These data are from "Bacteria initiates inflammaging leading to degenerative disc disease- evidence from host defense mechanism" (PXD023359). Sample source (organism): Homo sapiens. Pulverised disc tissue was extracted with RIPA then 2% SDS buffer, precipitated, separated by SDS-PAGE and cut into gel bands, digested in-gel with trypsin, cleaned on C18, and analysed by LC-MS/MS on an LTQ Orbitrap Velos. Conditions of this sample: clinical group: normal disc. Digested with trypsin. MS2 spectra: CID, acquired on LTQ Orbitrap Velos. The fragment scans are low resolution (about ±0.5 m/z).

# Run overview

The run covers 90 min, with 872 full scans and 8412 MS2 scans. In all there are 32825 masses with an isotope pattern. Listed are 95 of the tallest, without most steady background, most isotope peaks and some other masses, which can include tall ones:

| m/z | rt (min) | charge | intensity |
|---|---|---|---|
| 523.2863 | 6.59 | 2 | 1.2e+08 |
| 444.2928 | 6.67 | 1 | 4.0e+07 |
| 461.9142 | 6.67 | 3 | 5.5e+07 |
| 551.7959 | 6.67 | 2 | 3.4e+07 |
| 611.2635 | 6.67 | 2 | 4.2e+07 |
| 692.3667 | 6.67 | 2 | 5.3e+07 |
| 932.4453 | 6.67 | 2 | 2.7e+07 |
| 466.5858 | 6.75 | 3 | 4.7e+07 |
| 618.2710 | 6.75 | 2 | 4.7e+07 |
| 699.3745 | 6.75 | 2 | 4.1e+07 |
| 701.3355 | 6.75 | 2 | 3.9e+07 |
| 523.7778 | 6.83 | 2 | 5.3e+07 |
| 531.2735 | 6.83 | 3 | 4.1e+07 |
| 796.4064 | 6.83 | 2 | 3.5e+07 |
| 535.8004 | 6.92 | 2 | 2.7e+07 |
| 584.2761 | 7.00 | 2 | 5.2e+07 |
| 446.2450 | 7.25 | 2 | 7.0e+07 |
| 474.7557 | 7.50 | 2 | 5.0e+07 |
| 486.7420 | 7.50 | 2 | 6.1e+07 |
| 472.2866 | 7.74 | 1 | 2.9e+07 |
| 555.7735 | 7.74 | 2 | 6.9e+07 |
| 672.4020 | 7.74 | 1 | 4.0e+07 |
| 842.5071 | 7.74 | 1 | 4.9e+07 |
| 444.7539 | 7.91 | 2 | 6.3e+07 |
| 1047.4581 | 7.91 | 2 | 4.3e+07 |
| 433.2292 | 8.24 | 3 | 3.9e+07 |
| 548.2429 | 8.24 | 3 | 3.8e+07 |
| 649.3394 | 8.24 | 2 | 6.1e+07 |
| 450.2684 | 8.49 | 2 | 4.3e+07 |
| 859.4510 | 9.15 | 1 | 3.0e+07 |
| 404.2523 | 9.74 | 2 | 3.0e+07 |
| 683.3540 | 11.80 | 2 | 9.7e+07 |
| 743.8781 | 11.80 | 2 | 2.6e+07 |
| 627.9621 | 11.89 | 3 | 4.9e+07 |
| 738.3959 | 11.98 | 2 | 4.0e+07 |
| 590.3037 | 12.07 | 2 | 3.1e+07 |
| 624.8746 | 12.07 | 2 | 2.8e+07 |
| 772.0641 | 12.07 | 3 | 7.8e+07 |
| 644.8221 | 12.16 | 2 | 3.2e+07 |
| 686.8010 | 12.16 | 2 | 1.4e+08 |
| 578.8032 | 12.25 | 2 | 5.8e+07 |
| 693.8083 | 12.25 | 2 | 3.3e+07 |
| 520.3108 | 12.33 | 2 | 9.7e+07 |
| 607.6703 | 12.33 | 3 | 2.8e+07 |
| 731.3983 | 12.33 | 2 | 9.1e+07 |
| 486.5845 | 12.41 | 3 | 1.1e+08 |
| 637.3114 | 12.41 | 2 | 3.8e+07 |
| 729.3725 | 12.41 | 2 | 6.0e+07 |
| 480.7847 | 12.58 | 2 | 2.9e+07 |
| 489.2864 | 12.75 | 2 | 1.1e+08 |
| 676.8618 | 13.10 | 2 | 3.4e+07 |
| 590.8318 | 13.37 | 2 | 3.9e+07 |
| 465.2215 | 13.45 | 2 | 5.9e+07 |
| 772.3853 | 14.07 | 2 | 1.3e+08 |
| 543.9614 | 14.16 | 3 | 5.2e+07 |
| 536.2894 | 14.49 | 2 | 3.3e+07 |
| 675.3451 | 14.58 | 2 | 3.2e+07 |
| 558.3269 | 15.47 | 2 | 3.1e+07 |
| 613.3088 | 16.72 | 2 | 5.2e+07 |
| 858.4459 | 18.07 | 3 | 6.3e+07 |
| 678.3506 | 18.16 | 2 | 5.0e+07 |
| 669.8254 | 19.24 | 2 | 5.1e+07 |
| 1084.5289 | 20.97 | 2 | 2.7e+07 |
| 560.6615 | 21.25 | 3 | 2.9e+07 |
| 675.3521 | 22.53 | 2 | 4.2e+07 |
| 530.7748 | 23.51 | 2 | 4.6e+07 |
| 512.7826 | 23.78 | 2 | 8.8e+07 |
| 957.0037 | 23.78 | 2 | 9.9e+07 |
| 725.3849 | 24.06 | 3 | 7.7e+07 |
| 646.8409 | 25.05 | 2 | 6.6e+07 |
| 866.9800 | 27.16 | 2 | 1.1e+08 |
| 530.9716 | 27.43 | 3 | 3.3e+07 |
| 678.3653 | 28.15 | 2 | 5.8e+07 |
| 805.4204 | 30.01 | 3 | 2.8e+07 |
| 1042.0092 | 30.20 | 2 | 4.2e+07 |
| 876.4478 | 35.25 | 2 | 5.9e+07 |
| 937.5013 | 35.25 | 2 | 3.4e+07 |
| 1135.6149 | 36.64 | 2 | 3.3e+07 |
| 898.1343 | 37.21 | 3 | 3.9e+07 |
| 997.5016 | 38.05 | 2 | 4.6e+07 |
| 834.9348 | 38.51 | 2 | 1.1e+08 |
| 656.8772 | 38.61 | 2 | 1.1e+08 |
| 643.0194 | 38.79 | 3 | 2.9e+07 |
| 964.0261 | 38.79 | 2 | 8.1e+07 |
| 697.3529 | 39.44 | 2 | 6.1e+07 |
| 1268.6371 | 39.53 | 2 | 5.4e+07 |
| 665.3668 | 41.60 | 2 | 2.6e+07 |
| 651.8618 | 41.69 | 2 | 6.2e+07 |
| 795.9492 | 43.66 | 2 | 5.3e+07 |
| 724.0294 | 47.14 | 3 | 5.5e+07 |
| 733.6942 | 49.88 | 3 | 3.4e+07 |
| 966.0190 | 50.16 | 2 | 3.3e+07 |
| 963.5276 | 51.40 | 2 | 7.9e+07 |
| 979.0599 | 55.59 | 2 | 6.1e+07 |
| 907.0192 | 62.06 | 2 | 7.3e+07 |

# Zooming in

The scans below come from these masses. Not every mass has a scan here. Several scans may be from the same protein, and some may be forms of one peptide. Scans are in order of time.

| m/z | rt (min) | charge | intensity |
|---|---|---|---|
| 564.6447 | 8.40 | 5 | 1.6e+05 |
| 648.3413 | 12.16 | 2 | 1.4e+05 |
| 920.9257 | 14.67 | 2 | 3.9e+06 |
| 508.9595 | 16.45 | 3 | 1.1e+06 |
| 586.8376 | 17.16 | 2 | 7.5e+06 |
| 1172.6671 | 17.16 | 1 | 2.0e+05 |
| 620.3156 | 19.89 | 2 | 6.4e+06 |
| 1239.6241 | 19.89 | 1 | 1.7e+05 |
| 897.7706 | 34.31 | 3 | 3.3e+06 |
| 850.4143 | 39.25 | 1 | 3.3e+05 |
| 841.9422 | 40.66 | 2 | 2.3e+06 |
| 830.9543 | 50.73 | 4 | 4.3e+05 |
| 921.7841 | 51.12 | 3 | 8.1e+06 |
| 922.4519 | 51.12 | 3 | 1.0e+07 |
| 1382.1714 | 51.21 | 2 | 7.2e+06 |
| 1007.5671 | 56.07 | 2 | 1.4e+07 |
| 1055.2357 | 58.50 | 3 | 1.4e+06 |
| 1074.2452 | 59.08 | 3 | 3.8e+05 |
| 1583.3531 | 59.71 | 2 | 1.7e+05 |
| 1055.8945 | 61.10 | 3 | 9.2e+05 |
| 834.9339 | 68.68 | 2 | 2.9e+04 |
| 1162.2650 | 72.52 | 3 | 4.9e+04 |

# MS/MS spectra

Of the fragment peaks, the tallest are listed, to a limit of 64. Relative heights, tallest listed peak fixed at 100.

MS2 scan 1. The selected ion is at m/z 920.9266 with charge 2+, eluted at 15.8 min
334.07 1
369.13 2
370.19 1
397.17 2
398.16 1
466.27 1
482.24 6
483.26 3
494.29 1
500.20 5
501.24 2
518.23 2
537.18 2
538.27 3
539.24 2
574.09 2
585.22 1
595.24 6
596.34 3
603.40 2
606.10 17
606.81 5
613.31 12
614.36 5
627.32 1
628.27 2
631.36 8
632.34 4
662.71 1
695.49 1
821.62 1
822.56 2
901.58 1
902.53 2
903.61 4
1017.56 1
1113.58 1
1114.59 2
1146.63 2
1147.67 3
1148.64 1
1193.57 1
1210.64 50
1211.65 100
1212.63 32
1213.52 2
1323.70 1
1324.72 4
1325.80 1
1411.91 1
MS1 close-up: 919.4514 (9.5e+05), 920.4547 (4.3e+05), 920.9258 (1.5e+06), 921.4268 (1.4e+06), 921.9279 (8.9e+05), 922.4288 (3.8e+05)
Fragment annotation:
1210.64	y9
606.10	y9(2+)
518.23	b5
631.36	b6
500.20	b5-H2O
613.31	b6-H2O
501.24	b5-H2O 13C
614.36	b6-H2O 13C
Candidate: ISETSLPPDM(+15.99)YE(+14.02)C(+57.02)LR - 0.35 / none of these - 0.65
Protein: Lumican (LUM, P51884), if the peptide is right

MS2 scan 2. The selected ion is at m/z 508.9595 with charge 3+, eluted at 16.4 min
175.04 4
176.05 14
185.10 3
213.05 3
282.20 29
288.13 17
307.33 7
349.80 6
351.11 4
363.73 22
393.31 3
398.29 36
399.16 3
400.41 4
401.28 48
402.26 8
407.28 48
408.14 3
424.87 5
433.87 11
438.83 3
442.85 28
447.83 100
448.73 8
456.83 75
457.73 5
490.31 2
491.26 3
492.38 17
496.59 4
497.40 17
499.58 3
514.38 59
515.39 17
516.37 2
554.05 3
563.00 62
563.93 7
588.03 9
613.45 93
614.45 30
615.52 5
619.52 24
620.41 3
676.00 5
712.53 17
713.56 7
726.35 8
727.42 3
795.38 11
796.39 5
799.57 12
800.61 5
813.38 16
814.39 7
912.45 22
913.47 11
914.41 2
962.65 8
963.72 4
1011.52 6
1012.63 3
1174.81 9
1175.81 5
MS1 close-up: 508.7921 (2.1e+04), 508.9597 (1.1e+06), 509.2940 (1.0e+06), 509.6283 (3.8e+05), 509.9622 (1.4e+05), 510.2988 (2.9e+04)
Fragment annotation:
175.04	y1
613.45	y4
307.33	y4(2+)
442.85	y7(2+)
912.45	b9
456.83	b9(2+)
676.00	b12(2+)
433.87	y7-H2O(2+)
447.83	b9-H2O(2+)
398.29	b8-H2O(2+) or y6-H2O(2+)
407.28	y6(2+) or b8(2+)
712.53	y5 or b7
795.38	b8-H2O or y6-H2O
813.38	y6 or b8
614.45	y4 13C
913.47	b9 13C
Candidate: QQVIATATVYFKR - 0.45 / YSRHRLVPLLDR - 0.20 / none of these - 0.35
Protein: Cyclin-C (CCNC, P24863), if the peptide is right

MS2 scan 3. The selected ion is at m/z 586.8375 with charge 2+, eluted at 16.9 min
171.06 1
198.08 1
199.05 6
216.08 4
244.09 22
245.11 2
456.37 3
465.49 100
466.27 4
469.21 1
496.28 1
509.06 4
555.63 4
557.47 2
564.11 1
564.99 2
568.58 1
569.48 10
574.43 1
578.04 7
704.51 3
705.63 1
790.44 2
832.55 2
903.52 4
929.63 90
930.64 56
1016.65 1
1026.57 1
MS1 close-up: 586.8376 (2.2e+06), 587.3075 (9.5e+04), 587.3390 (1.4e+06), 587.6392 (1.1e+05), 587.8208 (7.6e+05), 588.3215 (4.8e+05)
Fragment annotation:
456.37	y4
704.51	y6
929.63	y9
465.49	y9(2+)
509.06	y10(2+)
244.09	b2
1026.57	b10
216.08	a2
578.04	prec-H2O(2+)
705.63	y6 13C
930.64	y9 13C
Candidate: (+57.02)-VSPGAFTPLVK - 0.85 / none of these - 0.15
Protein: Decorin (DCN, P07585)

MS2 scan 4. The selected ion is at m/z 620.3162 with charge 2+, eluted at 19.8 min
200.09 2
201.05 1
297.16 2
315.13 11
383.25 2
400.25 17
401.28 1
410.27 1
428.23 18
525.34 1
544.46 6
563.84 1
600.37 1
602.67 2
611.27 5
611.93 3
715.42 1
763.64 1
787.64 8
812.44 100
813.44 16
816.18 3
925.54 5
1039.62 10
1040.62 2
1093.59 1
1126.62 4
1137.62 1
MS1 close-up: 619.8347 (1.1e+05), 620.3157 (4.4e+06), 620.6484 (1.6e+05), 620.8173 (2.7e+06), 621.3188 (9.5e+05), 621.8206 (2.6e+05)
Fragment annotation:
600.37	y4
812.44	y6
925.54	y7
1039.62	y8
1126.62	y9
315.13	b3
428.23	b4
525.34	b5
1093.59	b9
297.16	b3-H2O
410.27	b4-H2O
400.25	a4
611.27	prec-H2O(2+)
813.44	y6 13C
1040.62	y8 13C
Candidate: ISNIPDE(+14.02)YFK - 0.85 / none of these - 0.15
Protein: Lumican (LUM, P51884)

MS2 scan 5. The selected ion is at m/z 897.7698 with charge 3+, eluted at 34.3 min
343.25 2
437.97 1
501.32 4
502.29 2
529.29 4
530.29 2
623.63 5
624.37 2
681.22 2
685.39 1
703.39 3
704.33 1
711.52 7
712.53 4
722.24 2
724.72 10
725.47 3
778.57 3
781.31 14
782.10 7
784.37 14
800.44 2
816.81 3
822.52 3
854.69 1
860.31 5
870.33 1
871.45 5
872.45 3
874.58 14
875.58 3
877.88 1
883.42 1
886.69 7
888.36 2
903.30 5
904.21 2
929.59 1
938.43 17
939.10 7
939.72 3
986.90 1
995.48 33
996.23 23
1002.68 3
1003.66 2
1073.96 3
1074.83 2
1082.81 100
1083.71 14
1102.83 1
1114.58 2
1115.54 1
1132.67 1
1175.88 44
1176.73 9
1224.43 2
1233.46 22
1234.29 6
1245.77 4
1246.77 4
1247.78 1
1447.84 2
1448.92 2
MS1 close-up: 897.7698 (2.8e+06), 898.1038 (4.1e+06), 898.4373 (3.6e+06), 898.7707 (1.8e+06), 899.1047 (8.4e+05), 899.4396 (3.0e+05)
Fragment annotation: no ion series assigned
Candidate: unidentified

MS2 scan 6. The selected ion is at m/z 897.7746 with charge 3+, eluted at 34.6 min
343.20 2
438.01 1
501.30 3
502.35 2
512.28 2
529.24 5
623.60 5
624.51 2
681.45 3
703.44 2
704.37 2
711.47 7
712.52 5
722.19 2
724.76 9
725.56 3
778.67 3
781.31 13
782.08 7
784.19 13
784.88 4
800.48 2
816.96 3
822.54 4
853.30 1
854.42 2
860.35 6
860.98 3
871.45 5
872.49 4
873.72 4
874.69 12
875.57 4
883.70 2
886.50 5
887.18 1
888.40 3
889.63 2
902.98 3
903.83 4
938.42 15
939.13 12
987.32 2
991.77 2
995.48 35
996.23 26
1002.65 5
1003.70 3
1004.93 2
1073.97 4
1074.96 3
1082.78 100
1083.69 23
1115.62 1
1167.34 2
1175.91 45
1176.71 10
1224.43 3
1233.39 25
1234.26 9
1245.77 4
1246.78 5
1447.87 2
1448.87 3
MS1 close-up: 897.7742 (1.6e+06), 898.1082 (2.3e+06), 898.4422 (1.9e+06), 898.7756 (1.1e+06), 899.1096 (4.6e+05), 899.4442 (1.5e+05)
Fragment annotation: no ion series assigned
Candidate: no peptide assigned

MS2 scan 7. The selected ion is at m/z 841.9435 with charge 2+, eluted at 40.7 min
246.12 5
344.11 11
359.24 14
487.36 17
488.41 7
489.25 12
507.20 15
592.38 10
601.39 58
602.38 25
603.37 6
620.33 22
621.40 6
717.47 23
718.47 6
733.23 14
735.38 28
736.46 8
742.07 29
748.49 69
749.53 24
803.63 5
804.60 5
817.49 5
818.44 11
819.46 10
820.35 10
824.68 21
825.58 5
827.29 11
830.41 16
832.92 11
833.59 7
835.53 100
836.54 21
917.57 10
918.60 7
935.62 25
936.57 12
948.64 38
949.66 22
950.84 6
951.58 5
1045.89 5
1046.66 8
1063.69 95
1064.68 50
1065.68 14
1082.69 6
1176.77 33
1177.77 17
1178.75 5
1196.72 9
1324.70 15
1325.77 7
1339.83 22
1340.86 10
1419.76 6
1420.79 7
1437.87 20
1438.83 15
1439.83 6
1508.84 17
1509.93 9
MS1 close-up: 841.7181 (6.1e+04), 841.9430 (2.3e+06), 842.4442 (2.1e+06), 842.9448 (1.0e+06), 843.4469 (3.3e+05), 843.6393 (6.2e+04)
Fragment annotation:
246.12	y2
359.24	y3
487.36	y4
601.39	y5
748.49	y6
835.53	y7
948.64	y8
1063.69	y9
1176.77	y10
1339.83	y11
742.07	y12(2+)
507.20	b4
620.33	b5
735.38	b6
935.62	b8
1082.69	b9
1196.72	b10
1324.70	b11
1437.87	b12
1508.84	b13
817.49	y7-H2O
818.44	y7-NH3
1046.66	y9-NH3
489.25	b4-H2O
717.47	b6-H2O
830.41	b7-H2O
917.57	b8-H2O
1419.76	b12-H2O
1420.79	b12-NH3
592.38	a5
832.92	prec-H2O(2+)
488.41	y4 13C
621.40	b5 13C
718.47	b6-H2O 13C
736.46	b6 13C
749.53	y6 13C
836.54	y7 13C
918.60	b8-H2O 13C
936.57	b8 13C
949.66	y8 13C
1064.68	y9 13C
1177.77	y10 13C
1325.77	b11 13C
1340.86	y11 13C
1438.83	b12 13C
1509.93	b13 13C
Candidate: SLE(+14.02)YLDLSFNQIAR - 0.90
Protein: Lumican (LUM, P51884)

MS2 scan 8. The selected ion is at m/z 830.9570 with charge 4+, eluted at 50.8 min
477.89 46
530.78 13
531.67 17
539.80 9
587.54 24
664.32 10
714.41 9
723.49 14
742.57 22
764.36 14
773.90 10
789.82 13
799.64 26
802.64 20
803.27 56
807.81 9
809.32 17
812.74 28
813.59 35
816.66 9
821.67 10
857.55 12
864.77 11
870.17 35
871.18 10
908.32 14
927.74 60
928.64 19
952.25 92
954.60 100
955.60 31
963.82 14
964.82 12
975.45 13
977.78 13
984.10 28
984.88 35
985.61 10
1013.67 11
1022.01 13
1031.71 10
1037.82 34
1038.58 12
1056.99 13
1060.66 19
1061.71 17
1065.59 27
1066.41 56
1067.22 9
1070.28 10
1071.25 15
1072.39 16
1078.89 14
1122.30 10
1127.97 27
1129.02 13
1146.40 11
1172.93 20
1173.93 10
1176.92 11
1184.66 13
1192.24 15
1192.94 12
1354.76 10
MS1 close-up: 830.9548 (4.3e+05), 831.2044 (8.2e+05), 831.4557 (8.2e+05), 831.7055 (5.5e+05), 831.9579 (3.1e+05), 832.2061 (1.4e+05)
Fragment annotation:
857.55	y6
954.60	y7
477.89	y7(2+)
870.17	y14(2+)
927.74	y15(2+)
984.10	y16(2+)
1065.59	y17(2+)
1122.30	y18(2+)
1172.93	y19(2+)
952.25	y24(3+)
1037.82	y27(3+)
664.32	b7
977.78	b10
1127.97	b21(2+)
1060.66	b11-H2O
742.57	y5 or y18-H2O(3+)
1070.28	b20(2+) or y28(3+)
1354.76	b13 or b25(2+)
955.60	y7 13C
Candidate: LPSGLPVSLLTLYLDNNKISN(+0.98)IPDEYFKR - 0.40 / LPSGLPVSLLTLYLDNN(+0.98)KISNIPDEYFKR - 0.30 / LPSGLPVSLLTLYLDN(+0.98)NKISNIPDEYFKR - 0.25
Protein: Lumican (LUM, P51884)

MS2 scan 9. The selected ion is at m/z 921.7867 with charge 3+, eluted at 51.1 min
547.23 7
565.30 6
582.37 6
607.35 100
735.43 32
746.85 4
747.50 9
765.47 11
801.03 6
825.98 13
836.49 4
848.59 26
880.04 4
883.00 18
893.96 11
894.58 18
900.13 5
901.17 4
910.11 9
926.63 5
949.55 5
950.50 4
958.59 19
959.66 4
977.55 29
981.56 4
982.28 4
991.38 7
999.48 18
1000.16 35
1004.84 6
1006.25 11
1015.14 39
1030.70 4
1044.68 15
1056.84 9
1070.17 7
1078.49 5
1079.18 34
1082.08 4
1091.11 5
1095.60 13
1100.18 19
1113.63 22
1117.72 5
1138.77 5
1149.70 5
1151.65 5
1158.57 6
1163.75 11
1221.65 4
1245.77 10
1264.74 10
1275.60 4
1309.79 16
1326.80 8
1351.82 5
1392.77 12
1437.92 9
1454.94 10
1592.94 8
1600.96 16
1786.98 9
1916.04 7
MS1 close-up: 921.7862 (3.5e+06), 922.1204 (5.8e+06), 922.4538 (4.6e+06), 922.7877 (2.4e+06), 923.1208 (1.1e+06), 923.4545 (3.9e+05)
Fragment annotation:
607.35	y5
735.43	y6
848.59	y7
977.55	y8
1163.75	y9
582.37	y9(2+)
1326.80	y10
1454.94	y11
825.98	y13(2+)
883.00	y14(2+)
926.63	y15(2+)
1000.16	y16(2+)
1056.84	y17(2+)
1100.18	y18(2+)
1149.70	y19(2+)
565.30	b6
765.47	b8
999.48	b10
1113.63	b11
1309.79	b13
1437.92	b14
1600.96	b15
801.03	b15(2+)
1786.98	b16
893.96	b16(2+)
1916.04	b17
958.59	b17(2+)
1015.14	b18(2+)
1079.18	b19(2+)
1091.11	y18-H2O(2+)
547.23	b6-H2O
747.50	b8-H2O
981.56	b10-H2O
1095.60	b11-H2O
949.55	b17-H2O(2+)
1006.25	b18-H2O(2+)
1070.17	b19-H2O(2+)
Candidate: ASYSGVSLFSNPVQYWEIQPSTFR - 0.99
Protein: Decorin (DCN, P07585)

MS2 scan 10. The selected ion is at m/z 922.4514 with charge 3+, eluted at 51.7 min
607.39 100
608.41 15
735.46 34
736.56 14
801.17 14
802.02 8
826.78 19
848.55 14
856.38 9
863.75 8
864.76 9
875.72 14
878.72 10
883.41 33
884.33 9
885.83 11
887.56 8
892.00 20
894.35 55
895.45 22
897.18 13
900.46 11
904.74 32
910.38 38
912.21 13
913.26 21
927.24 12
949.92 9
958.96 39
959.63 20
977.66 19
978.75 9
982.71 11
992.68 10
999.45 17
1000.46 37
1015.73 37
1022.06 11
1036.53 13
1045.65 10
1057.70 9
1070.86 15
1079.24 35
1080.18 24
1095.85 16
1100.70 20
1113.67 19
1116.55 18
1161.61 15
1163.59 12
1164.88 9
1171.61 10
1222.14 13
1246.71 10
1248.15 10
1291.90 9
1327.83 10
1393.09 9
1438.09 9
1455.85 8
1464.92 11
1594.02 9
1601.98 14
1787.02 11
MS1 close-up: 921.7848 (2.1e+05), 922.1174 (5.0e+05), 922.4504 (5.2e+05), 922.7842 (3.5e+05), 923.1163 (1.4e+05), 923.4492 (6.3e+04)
Fragment annotation:
607.39	y5
735.46	y6
848.55	y7
977.66	y8
1163.59	y9
1455.85	y11
826.78	y13(2+)
883.41	y14(2+)
927.24	y15(2+)
1000.46	y16(2+)
1100.70	y18(2+)
999.45	b10
1113.67	b11
1601.98	b15
894.35	b16(2+)
958.96	b17(2+)
1015.73	b18(2+)
1079.24	b19(2+)
1171.61	b21(2+)
1222.14	y21(2+) or b22(2+)
608.41	y5 13C
736.56	y6 13C
978.75	y8 13C
Candidate: ASYSGVSLFSNPVQ(+0.98)YWEIQPSTFR via the M+1 peak - 0.90
Protein: Decorin (DCN, P07585)

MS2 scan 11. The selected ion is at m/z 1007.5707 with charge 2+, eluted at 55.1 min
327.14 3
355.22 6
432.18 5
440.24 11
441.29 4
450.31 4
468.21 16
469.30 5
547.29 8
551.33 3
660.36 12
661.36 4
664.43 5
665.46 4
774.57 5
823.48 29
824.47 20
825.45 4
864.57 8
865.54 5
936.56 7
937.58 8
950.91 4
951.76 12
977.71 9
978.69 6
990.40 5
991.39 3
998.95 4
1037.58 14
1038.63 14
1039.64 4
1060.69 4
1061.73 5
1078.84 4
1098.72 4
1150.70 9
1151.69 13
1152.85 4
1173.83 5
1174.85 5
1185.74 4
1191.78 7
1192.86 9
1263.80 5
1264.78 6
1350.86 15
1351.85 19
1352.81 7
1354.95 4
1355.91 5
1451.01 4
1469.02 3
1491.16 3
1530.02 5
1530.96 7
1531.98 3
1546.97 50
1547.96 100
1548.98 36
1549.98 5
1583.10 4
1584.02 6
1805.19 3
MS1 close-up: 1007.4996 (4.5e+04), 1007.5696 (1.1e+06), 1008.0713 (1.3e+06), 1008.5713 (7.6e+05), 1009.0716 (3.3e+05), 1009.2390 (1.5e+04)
Fragment annotation: no ion series assigned
Candidate: none found

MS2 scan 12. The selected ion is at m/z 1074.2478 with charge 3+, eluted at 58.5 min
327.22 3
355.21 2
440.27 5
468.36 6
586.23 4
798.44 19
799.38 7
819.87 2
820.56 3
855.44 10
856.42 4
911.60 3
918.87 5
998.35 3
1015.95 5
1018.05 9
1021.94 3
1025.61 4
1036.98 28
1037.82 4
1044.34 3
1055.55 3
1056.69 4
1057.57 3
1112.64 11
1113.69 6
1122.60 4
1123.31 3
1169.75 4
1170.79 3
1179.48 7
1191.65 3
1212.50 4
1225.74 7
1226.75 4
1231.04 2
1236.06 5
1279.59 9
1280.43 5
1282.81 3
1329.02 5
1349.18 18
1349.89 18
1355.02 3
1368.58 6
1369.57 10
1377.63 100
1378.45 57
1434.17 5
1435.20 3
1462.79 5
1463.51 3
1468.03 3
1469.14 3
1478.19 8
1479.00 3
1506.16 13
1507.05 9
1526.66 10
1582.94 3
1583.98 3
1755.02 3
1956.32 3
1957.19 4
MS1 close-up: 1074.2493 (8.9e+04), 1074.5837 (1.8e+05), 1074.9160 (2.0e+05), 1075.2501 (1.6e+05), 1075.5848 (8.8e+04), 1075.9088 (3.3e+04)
Fragment annotation: no ion series assigned
Candidate: unknown

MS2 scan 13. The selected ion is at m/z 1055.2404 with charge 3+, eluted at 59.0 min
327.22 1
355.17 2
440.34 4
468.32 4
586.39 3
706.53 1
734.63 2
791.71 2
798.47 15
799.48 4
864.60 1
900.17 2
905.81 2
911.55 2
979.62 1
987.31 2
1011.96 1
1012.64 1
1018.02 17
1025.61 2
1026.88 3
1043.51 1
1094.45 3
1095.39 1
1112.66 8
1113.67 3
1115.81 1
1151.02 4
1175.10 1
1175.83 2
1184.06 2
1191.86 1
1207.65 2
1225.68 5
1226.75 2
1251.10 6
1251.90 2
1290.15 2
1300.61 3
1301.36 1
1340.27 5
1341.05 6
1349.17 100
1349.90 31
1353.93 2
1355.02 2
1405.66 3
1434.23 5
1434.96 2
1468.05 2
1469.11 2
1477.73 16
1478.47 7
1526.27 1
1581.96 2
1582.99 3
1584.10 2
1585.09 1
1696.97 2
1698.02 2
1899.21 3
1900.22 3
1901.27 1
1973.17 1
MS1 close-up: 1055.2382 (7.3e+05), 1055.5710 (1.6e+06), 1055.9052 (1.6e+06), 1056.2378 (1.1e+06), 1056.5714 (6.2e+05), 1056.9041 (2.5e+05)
Fragment annotation:
586.39	y4
798.47	y6
911.55	y7
1025.61	y8
1112.66	y9
1225.68	y10
791.71	y13(2+)
987.31	y16(2+)
1300.61	y22(2+)
1349.17	y23(2+)
1405.66	y24(2+)
1477.73	y26(2+)
355.17	b4
468.32	b5
864.60	b9
1355.02	b13
1468.05	b14
1582.99	b15
1026.88	b19(2+)
1207.65	y10-H2O
799.48	y6 13C
1113.67	y9 13C
1226.75	y10 13C
1584.10	b15 13C
Candidate: LPSGLPVSLLTLYLDNNKISNIPDEYFK - 0.99
Protein: Lumican (LUM, P51884)

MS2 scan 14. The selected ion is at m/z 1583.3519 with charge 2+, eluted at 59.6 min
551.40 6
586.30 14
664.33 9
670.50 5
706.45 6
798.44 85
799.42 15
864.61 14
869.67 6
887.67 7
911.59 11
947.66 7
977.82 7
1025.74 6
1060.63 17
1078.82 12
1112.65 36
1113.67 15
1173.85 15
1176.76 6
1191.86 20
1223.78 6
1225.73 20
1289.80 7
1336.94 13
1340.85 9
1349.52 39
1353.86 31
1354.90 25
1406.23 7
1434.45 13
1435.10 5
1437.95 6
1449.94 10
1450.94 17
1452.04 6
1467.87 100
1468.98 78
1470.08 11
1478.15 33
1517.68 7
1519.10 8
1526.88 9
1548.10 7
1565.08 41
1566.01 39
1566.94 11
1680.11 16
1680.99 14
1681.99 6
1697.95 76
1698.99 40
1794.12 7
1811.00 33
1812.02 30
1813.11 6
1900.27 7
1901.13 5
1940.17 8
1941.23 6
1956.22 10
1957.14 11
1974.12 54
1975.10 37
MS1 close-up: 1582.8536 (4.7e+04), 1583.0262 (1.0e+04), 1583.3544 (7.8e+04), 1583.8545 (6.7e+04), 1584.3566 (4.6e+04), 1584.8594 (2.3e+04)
Against scan 13, this peptide measures about 1.99 Da heavier. The peaks in common include that scan's b14, y4, y6, y7, y8, y9, y10 and y26(2+).
Fragment annotation:
586.30	y4
798.44	y6
911.59	y7
1025.74	y8
1112.65	y9
1225.73	y10
1353.86	y11
1812.02	y15
1406.23	y24(2+)
1435.10	y25(2+)
1478.15	y26(2+)
1526.88	y27(2+)
664.33	b7
864.61	b9
977.82	b10
1078.82	b11
1191.86	b12
1354.90	b13
1467.87	b14
1697.95	b16
1813.11	b17
1794.12	y15-H2O
1340.85	y23-H2O(2+)
1060.63	b11-H2O
1173.85	b12-H2O
1336.94	b13-H2O
1449.94	b14-H2O
1565.08	b15-H2O
1680.11	b16-H2O
1450.94	b14-NH3 or y12-H2O
799.42	y6 13C
1113.67	y9 13C
1468.98	b14 13C
1566.01	b15-H2O 13C
Candidate: LPSGLPVSLLTLYLDN(+0.98)N(+0.98)KISNIPDEYFK - 0.65 / LPSGLPVSLLTLYLDNN(+0.98)KISNIPDEYFK via the M+1 peak - 0.20 / none of these - 0.15
Protein: Lumican (LUM, P51884)

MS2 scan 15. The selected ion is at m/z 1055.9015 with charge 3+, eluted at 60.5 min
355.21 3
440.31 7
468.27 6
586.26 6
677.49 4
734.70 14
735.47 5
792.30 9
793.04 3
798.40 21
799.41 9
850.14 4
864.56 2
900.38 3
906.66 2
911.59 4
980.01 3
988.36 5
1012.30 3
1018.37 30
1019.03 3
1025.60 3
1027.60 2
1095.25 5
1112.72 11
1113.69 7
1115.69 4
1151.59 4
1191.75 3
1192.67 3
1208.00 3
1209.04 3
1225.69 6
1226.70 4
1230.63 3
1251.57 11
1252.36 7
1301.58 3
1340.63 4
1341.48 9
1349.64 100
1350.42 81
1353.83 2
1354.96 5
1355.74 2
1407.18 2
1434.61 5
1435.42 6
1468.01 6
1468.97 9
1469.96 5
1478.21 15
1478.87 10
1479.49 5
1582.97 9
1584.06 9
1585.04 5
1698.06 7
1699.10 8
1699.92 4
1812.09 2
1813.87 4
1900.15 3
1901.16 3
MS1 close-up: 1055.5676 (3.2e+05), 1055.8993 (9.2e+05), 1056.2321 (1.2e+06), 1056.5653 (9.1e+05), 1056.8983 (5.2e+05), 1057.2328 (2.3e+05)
Compared with scan 13, the neutral mass is about 1.98 Da heavier. The peaks in common include scan 13's y4, y6, y7, y8, y9, y10, y23(2+) and y26(2+).
Fragment annotation:
586.26	y4
798.40	y6
911.59	y7
1025.60	y8
1112.72	y9
1225.69	y10
1353.83	y11
677.49	y11(2+)
1468.97	y12
1812.09	y15
906.66	y15(2+)
988.36	y16(2+)
1095.25	y18(2+)
1251.57	y21(2+)
1301.58	y22(2+)
1349.64	y23(2+)
1478.21	y26(2+)
1018.37	y27(3+)
355.21	b4
468.27	b5
864.56	b9
1191.75	b12
1354.96	b13
1468.01	b14
734.70	b14(2+)
1582.97	b15
792.30	b15(2+)
1698.06	b16
1027.60	b19(2+)
799.41	y6 13C
1113.69	y9 13C
1192.67	b12 13C
1226.70	y10 13C
1469.96	y12 13C
Candidate: LPSGLPVSLLTLYLDN(+0.98)N(+0.98)KISNIPDEYFK - 0.90
Protein: Lumican (LUM, P51884)

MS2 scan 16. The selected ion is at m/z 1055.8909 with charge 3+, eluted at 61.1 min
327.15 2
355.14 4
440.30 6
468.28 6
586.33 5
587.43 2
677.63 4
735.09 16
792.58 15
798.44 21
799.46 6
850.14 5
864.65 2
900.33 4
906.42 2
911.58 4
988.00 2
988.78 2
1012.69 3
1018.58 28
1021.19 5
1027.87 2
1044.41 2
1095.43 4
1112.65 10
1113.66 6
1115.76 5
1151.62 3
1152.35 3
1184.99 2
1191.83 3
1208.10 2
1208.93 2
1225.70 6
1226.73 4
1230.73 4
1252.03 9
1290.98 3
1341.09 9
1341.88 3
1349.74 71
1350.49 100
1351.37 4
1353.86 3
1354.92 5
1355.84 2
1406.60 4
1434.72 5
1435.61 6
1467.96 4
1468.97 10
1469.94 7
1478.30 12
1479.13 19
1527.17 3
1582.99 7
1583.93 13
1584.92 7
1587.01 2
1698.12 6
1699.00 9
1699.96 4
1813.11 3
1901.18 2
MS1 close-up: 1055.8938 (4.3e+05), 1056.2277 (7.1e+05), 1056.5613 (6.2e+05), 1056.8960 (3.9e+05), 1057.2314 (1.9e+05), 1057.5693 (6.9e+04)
Same precursor as scan 15. Shared peaks include that scan's y10, y11, y11(2+), y12, y16(2+), y21(2+), y23(2+) and y26(2+).
Fragment annotation:
586.33	y4
798.44	y6
911.58	y7
1112.65	y9
1225.70	y10
1353.86	y11
677.63	y11(2+)
1468.97	y12
1583.93	y13
1699.00	y14
988.00	y16(2+)
1151.62	y19(2+)
1252.03	y21(2+)
1349.74	y23(2+)
1406.60	y24(2+)
1478.30	y26(2+)
1527.17	y27(2+)
355.14	b4
468.28	b5
864.65	b9
1191.83	b12
1354.92	b13
1467.96	b14
1582.99	b15
1698.12	b16
1813.11	b17
1027.87	b19(2+)
1184.99	b22(2+)
1290.98	b24(2+)
1341.09	y23-H2O(2+)
1018.58	y27(3+) or b19-H2O(2+)
587.43	y4 13C
799.46	y6 13C
1113.66	y9 13C
1226.73	y10 13C
1355.84	b13 13C
1469.94	y12 13C
1584.92	y13 13C
1699.96	y14 13C
Candidate: LPSGLPVSLLTLYLDN(+0.98)N(+0.98)KISNIPDEYFK - 0.90
Protein: Lumican (LUM, P51884)

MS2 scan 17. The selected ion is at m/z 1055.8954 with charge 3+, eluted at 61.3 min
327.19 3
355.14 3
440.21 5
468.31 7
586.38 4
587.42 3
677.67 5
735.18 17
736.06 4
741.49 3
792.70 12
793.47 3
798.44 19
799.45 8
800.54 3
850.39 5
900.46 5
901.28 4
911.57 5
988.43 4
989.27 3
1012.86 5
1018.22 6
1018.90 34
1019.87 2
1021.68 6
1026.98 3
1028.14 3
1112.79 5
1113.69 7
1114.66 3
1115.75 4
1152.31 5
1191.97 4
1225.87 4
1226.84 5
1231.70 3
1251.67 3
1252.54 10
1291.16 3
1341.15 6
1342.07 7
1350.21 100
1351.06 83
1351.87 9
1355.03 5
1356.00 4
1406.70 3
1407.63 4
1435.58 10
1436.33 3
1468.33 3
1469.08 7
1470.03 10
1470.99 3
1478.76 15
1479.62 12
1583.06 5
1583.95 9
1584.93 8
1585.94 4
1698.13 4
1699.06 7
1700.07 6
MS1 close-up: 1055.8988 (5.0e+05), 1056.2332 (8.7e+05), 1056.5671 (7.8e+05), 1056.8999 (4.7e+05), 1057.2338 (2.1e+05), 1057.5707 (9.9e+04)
The same precursor as scan 16 and at about the same time. A modification may sit on another residue here, which would move the fragments between the two sites. Recurring here: that scan's y4, y6, y7, y12, y13, y14, y16(2+) and y26(2+).
Fragment annotation:
586.38	y4
798.44	y6
911.57	y7
1113.69	y9
1226.84	y10
1469.08	y12
1583.95	y13
1699.06	y14
988.43	y16(2+)
1478.76	y26(2+)
468.31	b5
1191.97	b12
1583.06	b15
1698.13	b16
799.45	y6 13C
1114.66	y9 13C
1584.93	y13 13C
1700.07	y14 13C
Candidate: LPSGLPVSLLTLYLDN(+0.98)NKISN(+0.98)IPDEYFK - 0.50 / LPSGLPVSLLTLYLDNN(+0.98)KISN(+0.98)IPDEYFK - 0.40 / LPSGLPVSLLTLYLDN(+0.98)N(+0.98)KISNIPDEYFK - 0.10
Protein: Lumican (LUM, P51884)

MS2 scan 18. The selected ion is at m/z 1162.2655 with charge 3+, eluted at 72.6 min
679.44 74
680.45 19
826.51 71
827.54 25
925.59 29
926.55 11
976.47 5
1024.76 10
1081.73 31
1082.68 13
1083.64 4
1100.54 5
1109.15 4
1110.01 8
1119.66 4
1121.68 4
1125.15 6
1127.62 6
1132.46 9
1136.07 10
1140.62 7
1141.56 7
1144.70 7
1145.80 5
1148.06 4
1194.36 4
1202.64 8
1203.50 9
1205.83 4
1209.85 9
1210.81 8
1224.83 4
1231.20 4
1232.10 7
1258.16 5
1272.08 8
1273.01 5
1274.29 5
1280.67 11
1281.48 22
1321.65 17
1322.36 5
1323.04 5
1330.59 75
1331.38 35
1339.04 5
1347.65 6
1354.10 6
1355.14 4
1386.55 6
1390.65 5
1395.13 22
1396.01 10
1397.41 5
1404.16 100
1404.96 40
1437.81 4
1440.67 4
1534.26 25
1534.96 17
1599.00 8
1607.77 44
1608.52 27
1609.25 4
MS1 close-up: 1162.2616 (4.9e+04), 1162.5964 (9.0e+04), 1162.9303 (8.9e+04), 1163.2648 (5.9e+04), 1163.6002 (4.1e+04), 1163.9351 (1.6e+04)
Fragment annotation: no ion series assigned
Candidate: unassigned

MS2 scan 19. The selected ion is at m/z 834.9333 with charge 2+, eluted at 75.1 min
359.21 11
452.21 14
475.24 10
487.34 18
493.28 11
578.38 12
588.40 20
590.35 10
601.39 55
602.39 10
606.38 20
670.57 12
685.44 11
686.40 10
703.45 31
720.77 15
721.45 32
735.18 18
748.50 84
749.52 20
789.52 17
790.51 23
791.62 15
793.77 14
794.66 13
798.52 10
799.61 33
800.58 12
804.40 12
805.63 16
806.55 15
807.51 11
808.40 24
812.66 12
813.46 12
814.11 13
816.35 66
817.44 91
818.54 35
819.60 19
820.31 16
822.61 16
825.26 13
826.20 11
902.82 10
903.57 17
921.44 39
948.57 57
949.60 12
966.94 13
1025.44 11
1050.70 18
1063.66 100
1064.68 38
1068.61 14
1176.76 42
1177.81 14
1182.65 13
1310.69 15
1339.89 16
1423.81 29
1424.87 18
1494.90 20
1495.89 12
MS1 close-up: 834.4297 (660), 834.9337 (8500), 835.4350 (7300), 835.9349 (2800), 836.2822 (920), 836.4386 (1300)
Against scan 7, the neutral mass is about 14.02 Da lighter. Shared peaks include scan 7's y3, y4, y5, y6, y8, y9, y10 and y11. Moved by the same mass: that scan's b4 to 493.28, b5 to 606.38, b6 to 721.45, b8 to 921.44, b9 to 1068.61.
Fragment annotation:
359.21	y3
487.34	y4
601.39	y5
748.50	y6
948.57	y8
1063.66	y9
1176.76	y10
1339.89	y11
670.57	y11(2+)
735.18	y12(2+)
493.28	b4
606.38	b5
721.45	b6
921.44	b8
1068.61	b9
1182.65	b10
1310.69	b11
1423.81	b12
1494.90	b13
588.40	b5-H2O
703.45	b6-H2O
903.57	b8-H2O
578.38	a5
602.39	y5 13C
749.52	y6 13C
949.60	y8 13C
1064.68	y9 13C
1177.81	y10 13C
1424.87	b12 13C
1495.89	b13 13C
Candidate: SLEYLDLSFNQIAR - 0.99
Protein: Lumican (LUM, P51884)

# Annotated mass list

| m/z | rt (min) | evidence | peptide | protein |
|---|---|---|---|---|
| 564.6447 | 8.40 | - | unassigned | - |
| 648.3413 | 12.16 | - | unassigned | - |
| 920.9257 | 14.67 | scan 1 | ISETSLPPDM(+15.99)YE(+14.02)C(+57.02)LR (only a guess) | LUM, if the peptide is right |
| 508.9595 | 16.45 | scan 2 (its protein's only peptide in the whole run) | QQVIATATVYFKR (only a guess) | CCNC, if the peptide is right (rests on one peptide) |
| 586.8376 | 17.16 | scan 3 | (+57.02)-VSPGAFTPLVK | DCN |
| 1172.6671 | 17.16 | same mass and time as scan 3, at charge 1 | (+57.02)-VSPGAFTPLVK | DCN |
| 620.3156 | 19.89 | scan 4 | ISNIPDE(+14.02)YFK | LUM |
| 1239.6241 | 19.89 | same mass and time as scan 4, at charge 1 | ISNIPDE(+14.02)YFK | LUM |
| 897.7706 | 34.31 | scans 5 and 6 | unassigned | - |
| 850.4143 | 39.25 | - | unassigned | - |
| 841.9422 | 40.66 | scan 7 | SLE(+14.02)YLDLSFNQIAR | LUM |
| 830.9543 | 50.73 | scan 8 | LPSGLPVSLLTLYLDNNKISN(+0.98)IPDEYFKR (site uncertain) | LUM |
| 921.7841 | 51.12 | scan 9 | ASYSGVSLFSNPVQYWEIQPSTFR | DCN |
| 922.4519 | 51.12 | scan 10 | ASYSGVSLFSNPVQ(+0.98)YWEIQPSTFR via the M+1 peak | DCN |
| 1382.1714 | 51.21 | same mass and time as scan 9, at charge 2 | ASYSGVSLFSNPVQYWEIQPSTFR | DCN |
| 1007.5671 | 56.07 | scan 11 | unassigned | - |
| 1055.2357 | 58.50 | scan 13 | LPSGLPVSLLTLYLDNNKISNIPDEYFK | LUM |
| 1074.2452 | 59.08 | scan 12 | unassigned | - |
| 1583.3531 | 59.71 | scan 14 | LPSGLPVSLLTLYLDN(+0.98)N(+0.98)KISNIPDEYFK (uncertain) | LUM |
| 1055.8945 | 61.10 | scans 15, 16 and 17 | LPSGLPVSLLTLYLDN(+0.98)N(+0.98)KISNIPDEYFK | LUM |
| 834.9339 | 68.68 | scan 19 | SLEYLDLSFNQIAR | LUM |
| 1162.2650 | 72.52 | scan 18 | unassigned | - |

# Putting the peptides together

- Scans 3, 9 and 10: 2 peptides of Decorin (DCN, P07585). These scans cover residues 120-130 and 322-345 of its 359 residues.
- Scans 4, 7, 8, 13, 14, 15, 16, 17 and 19: 4 peptides of Lumican (LUM, P51884). These scans cover residues 185-227 of its 338 residues. Scan 1 may belong here too.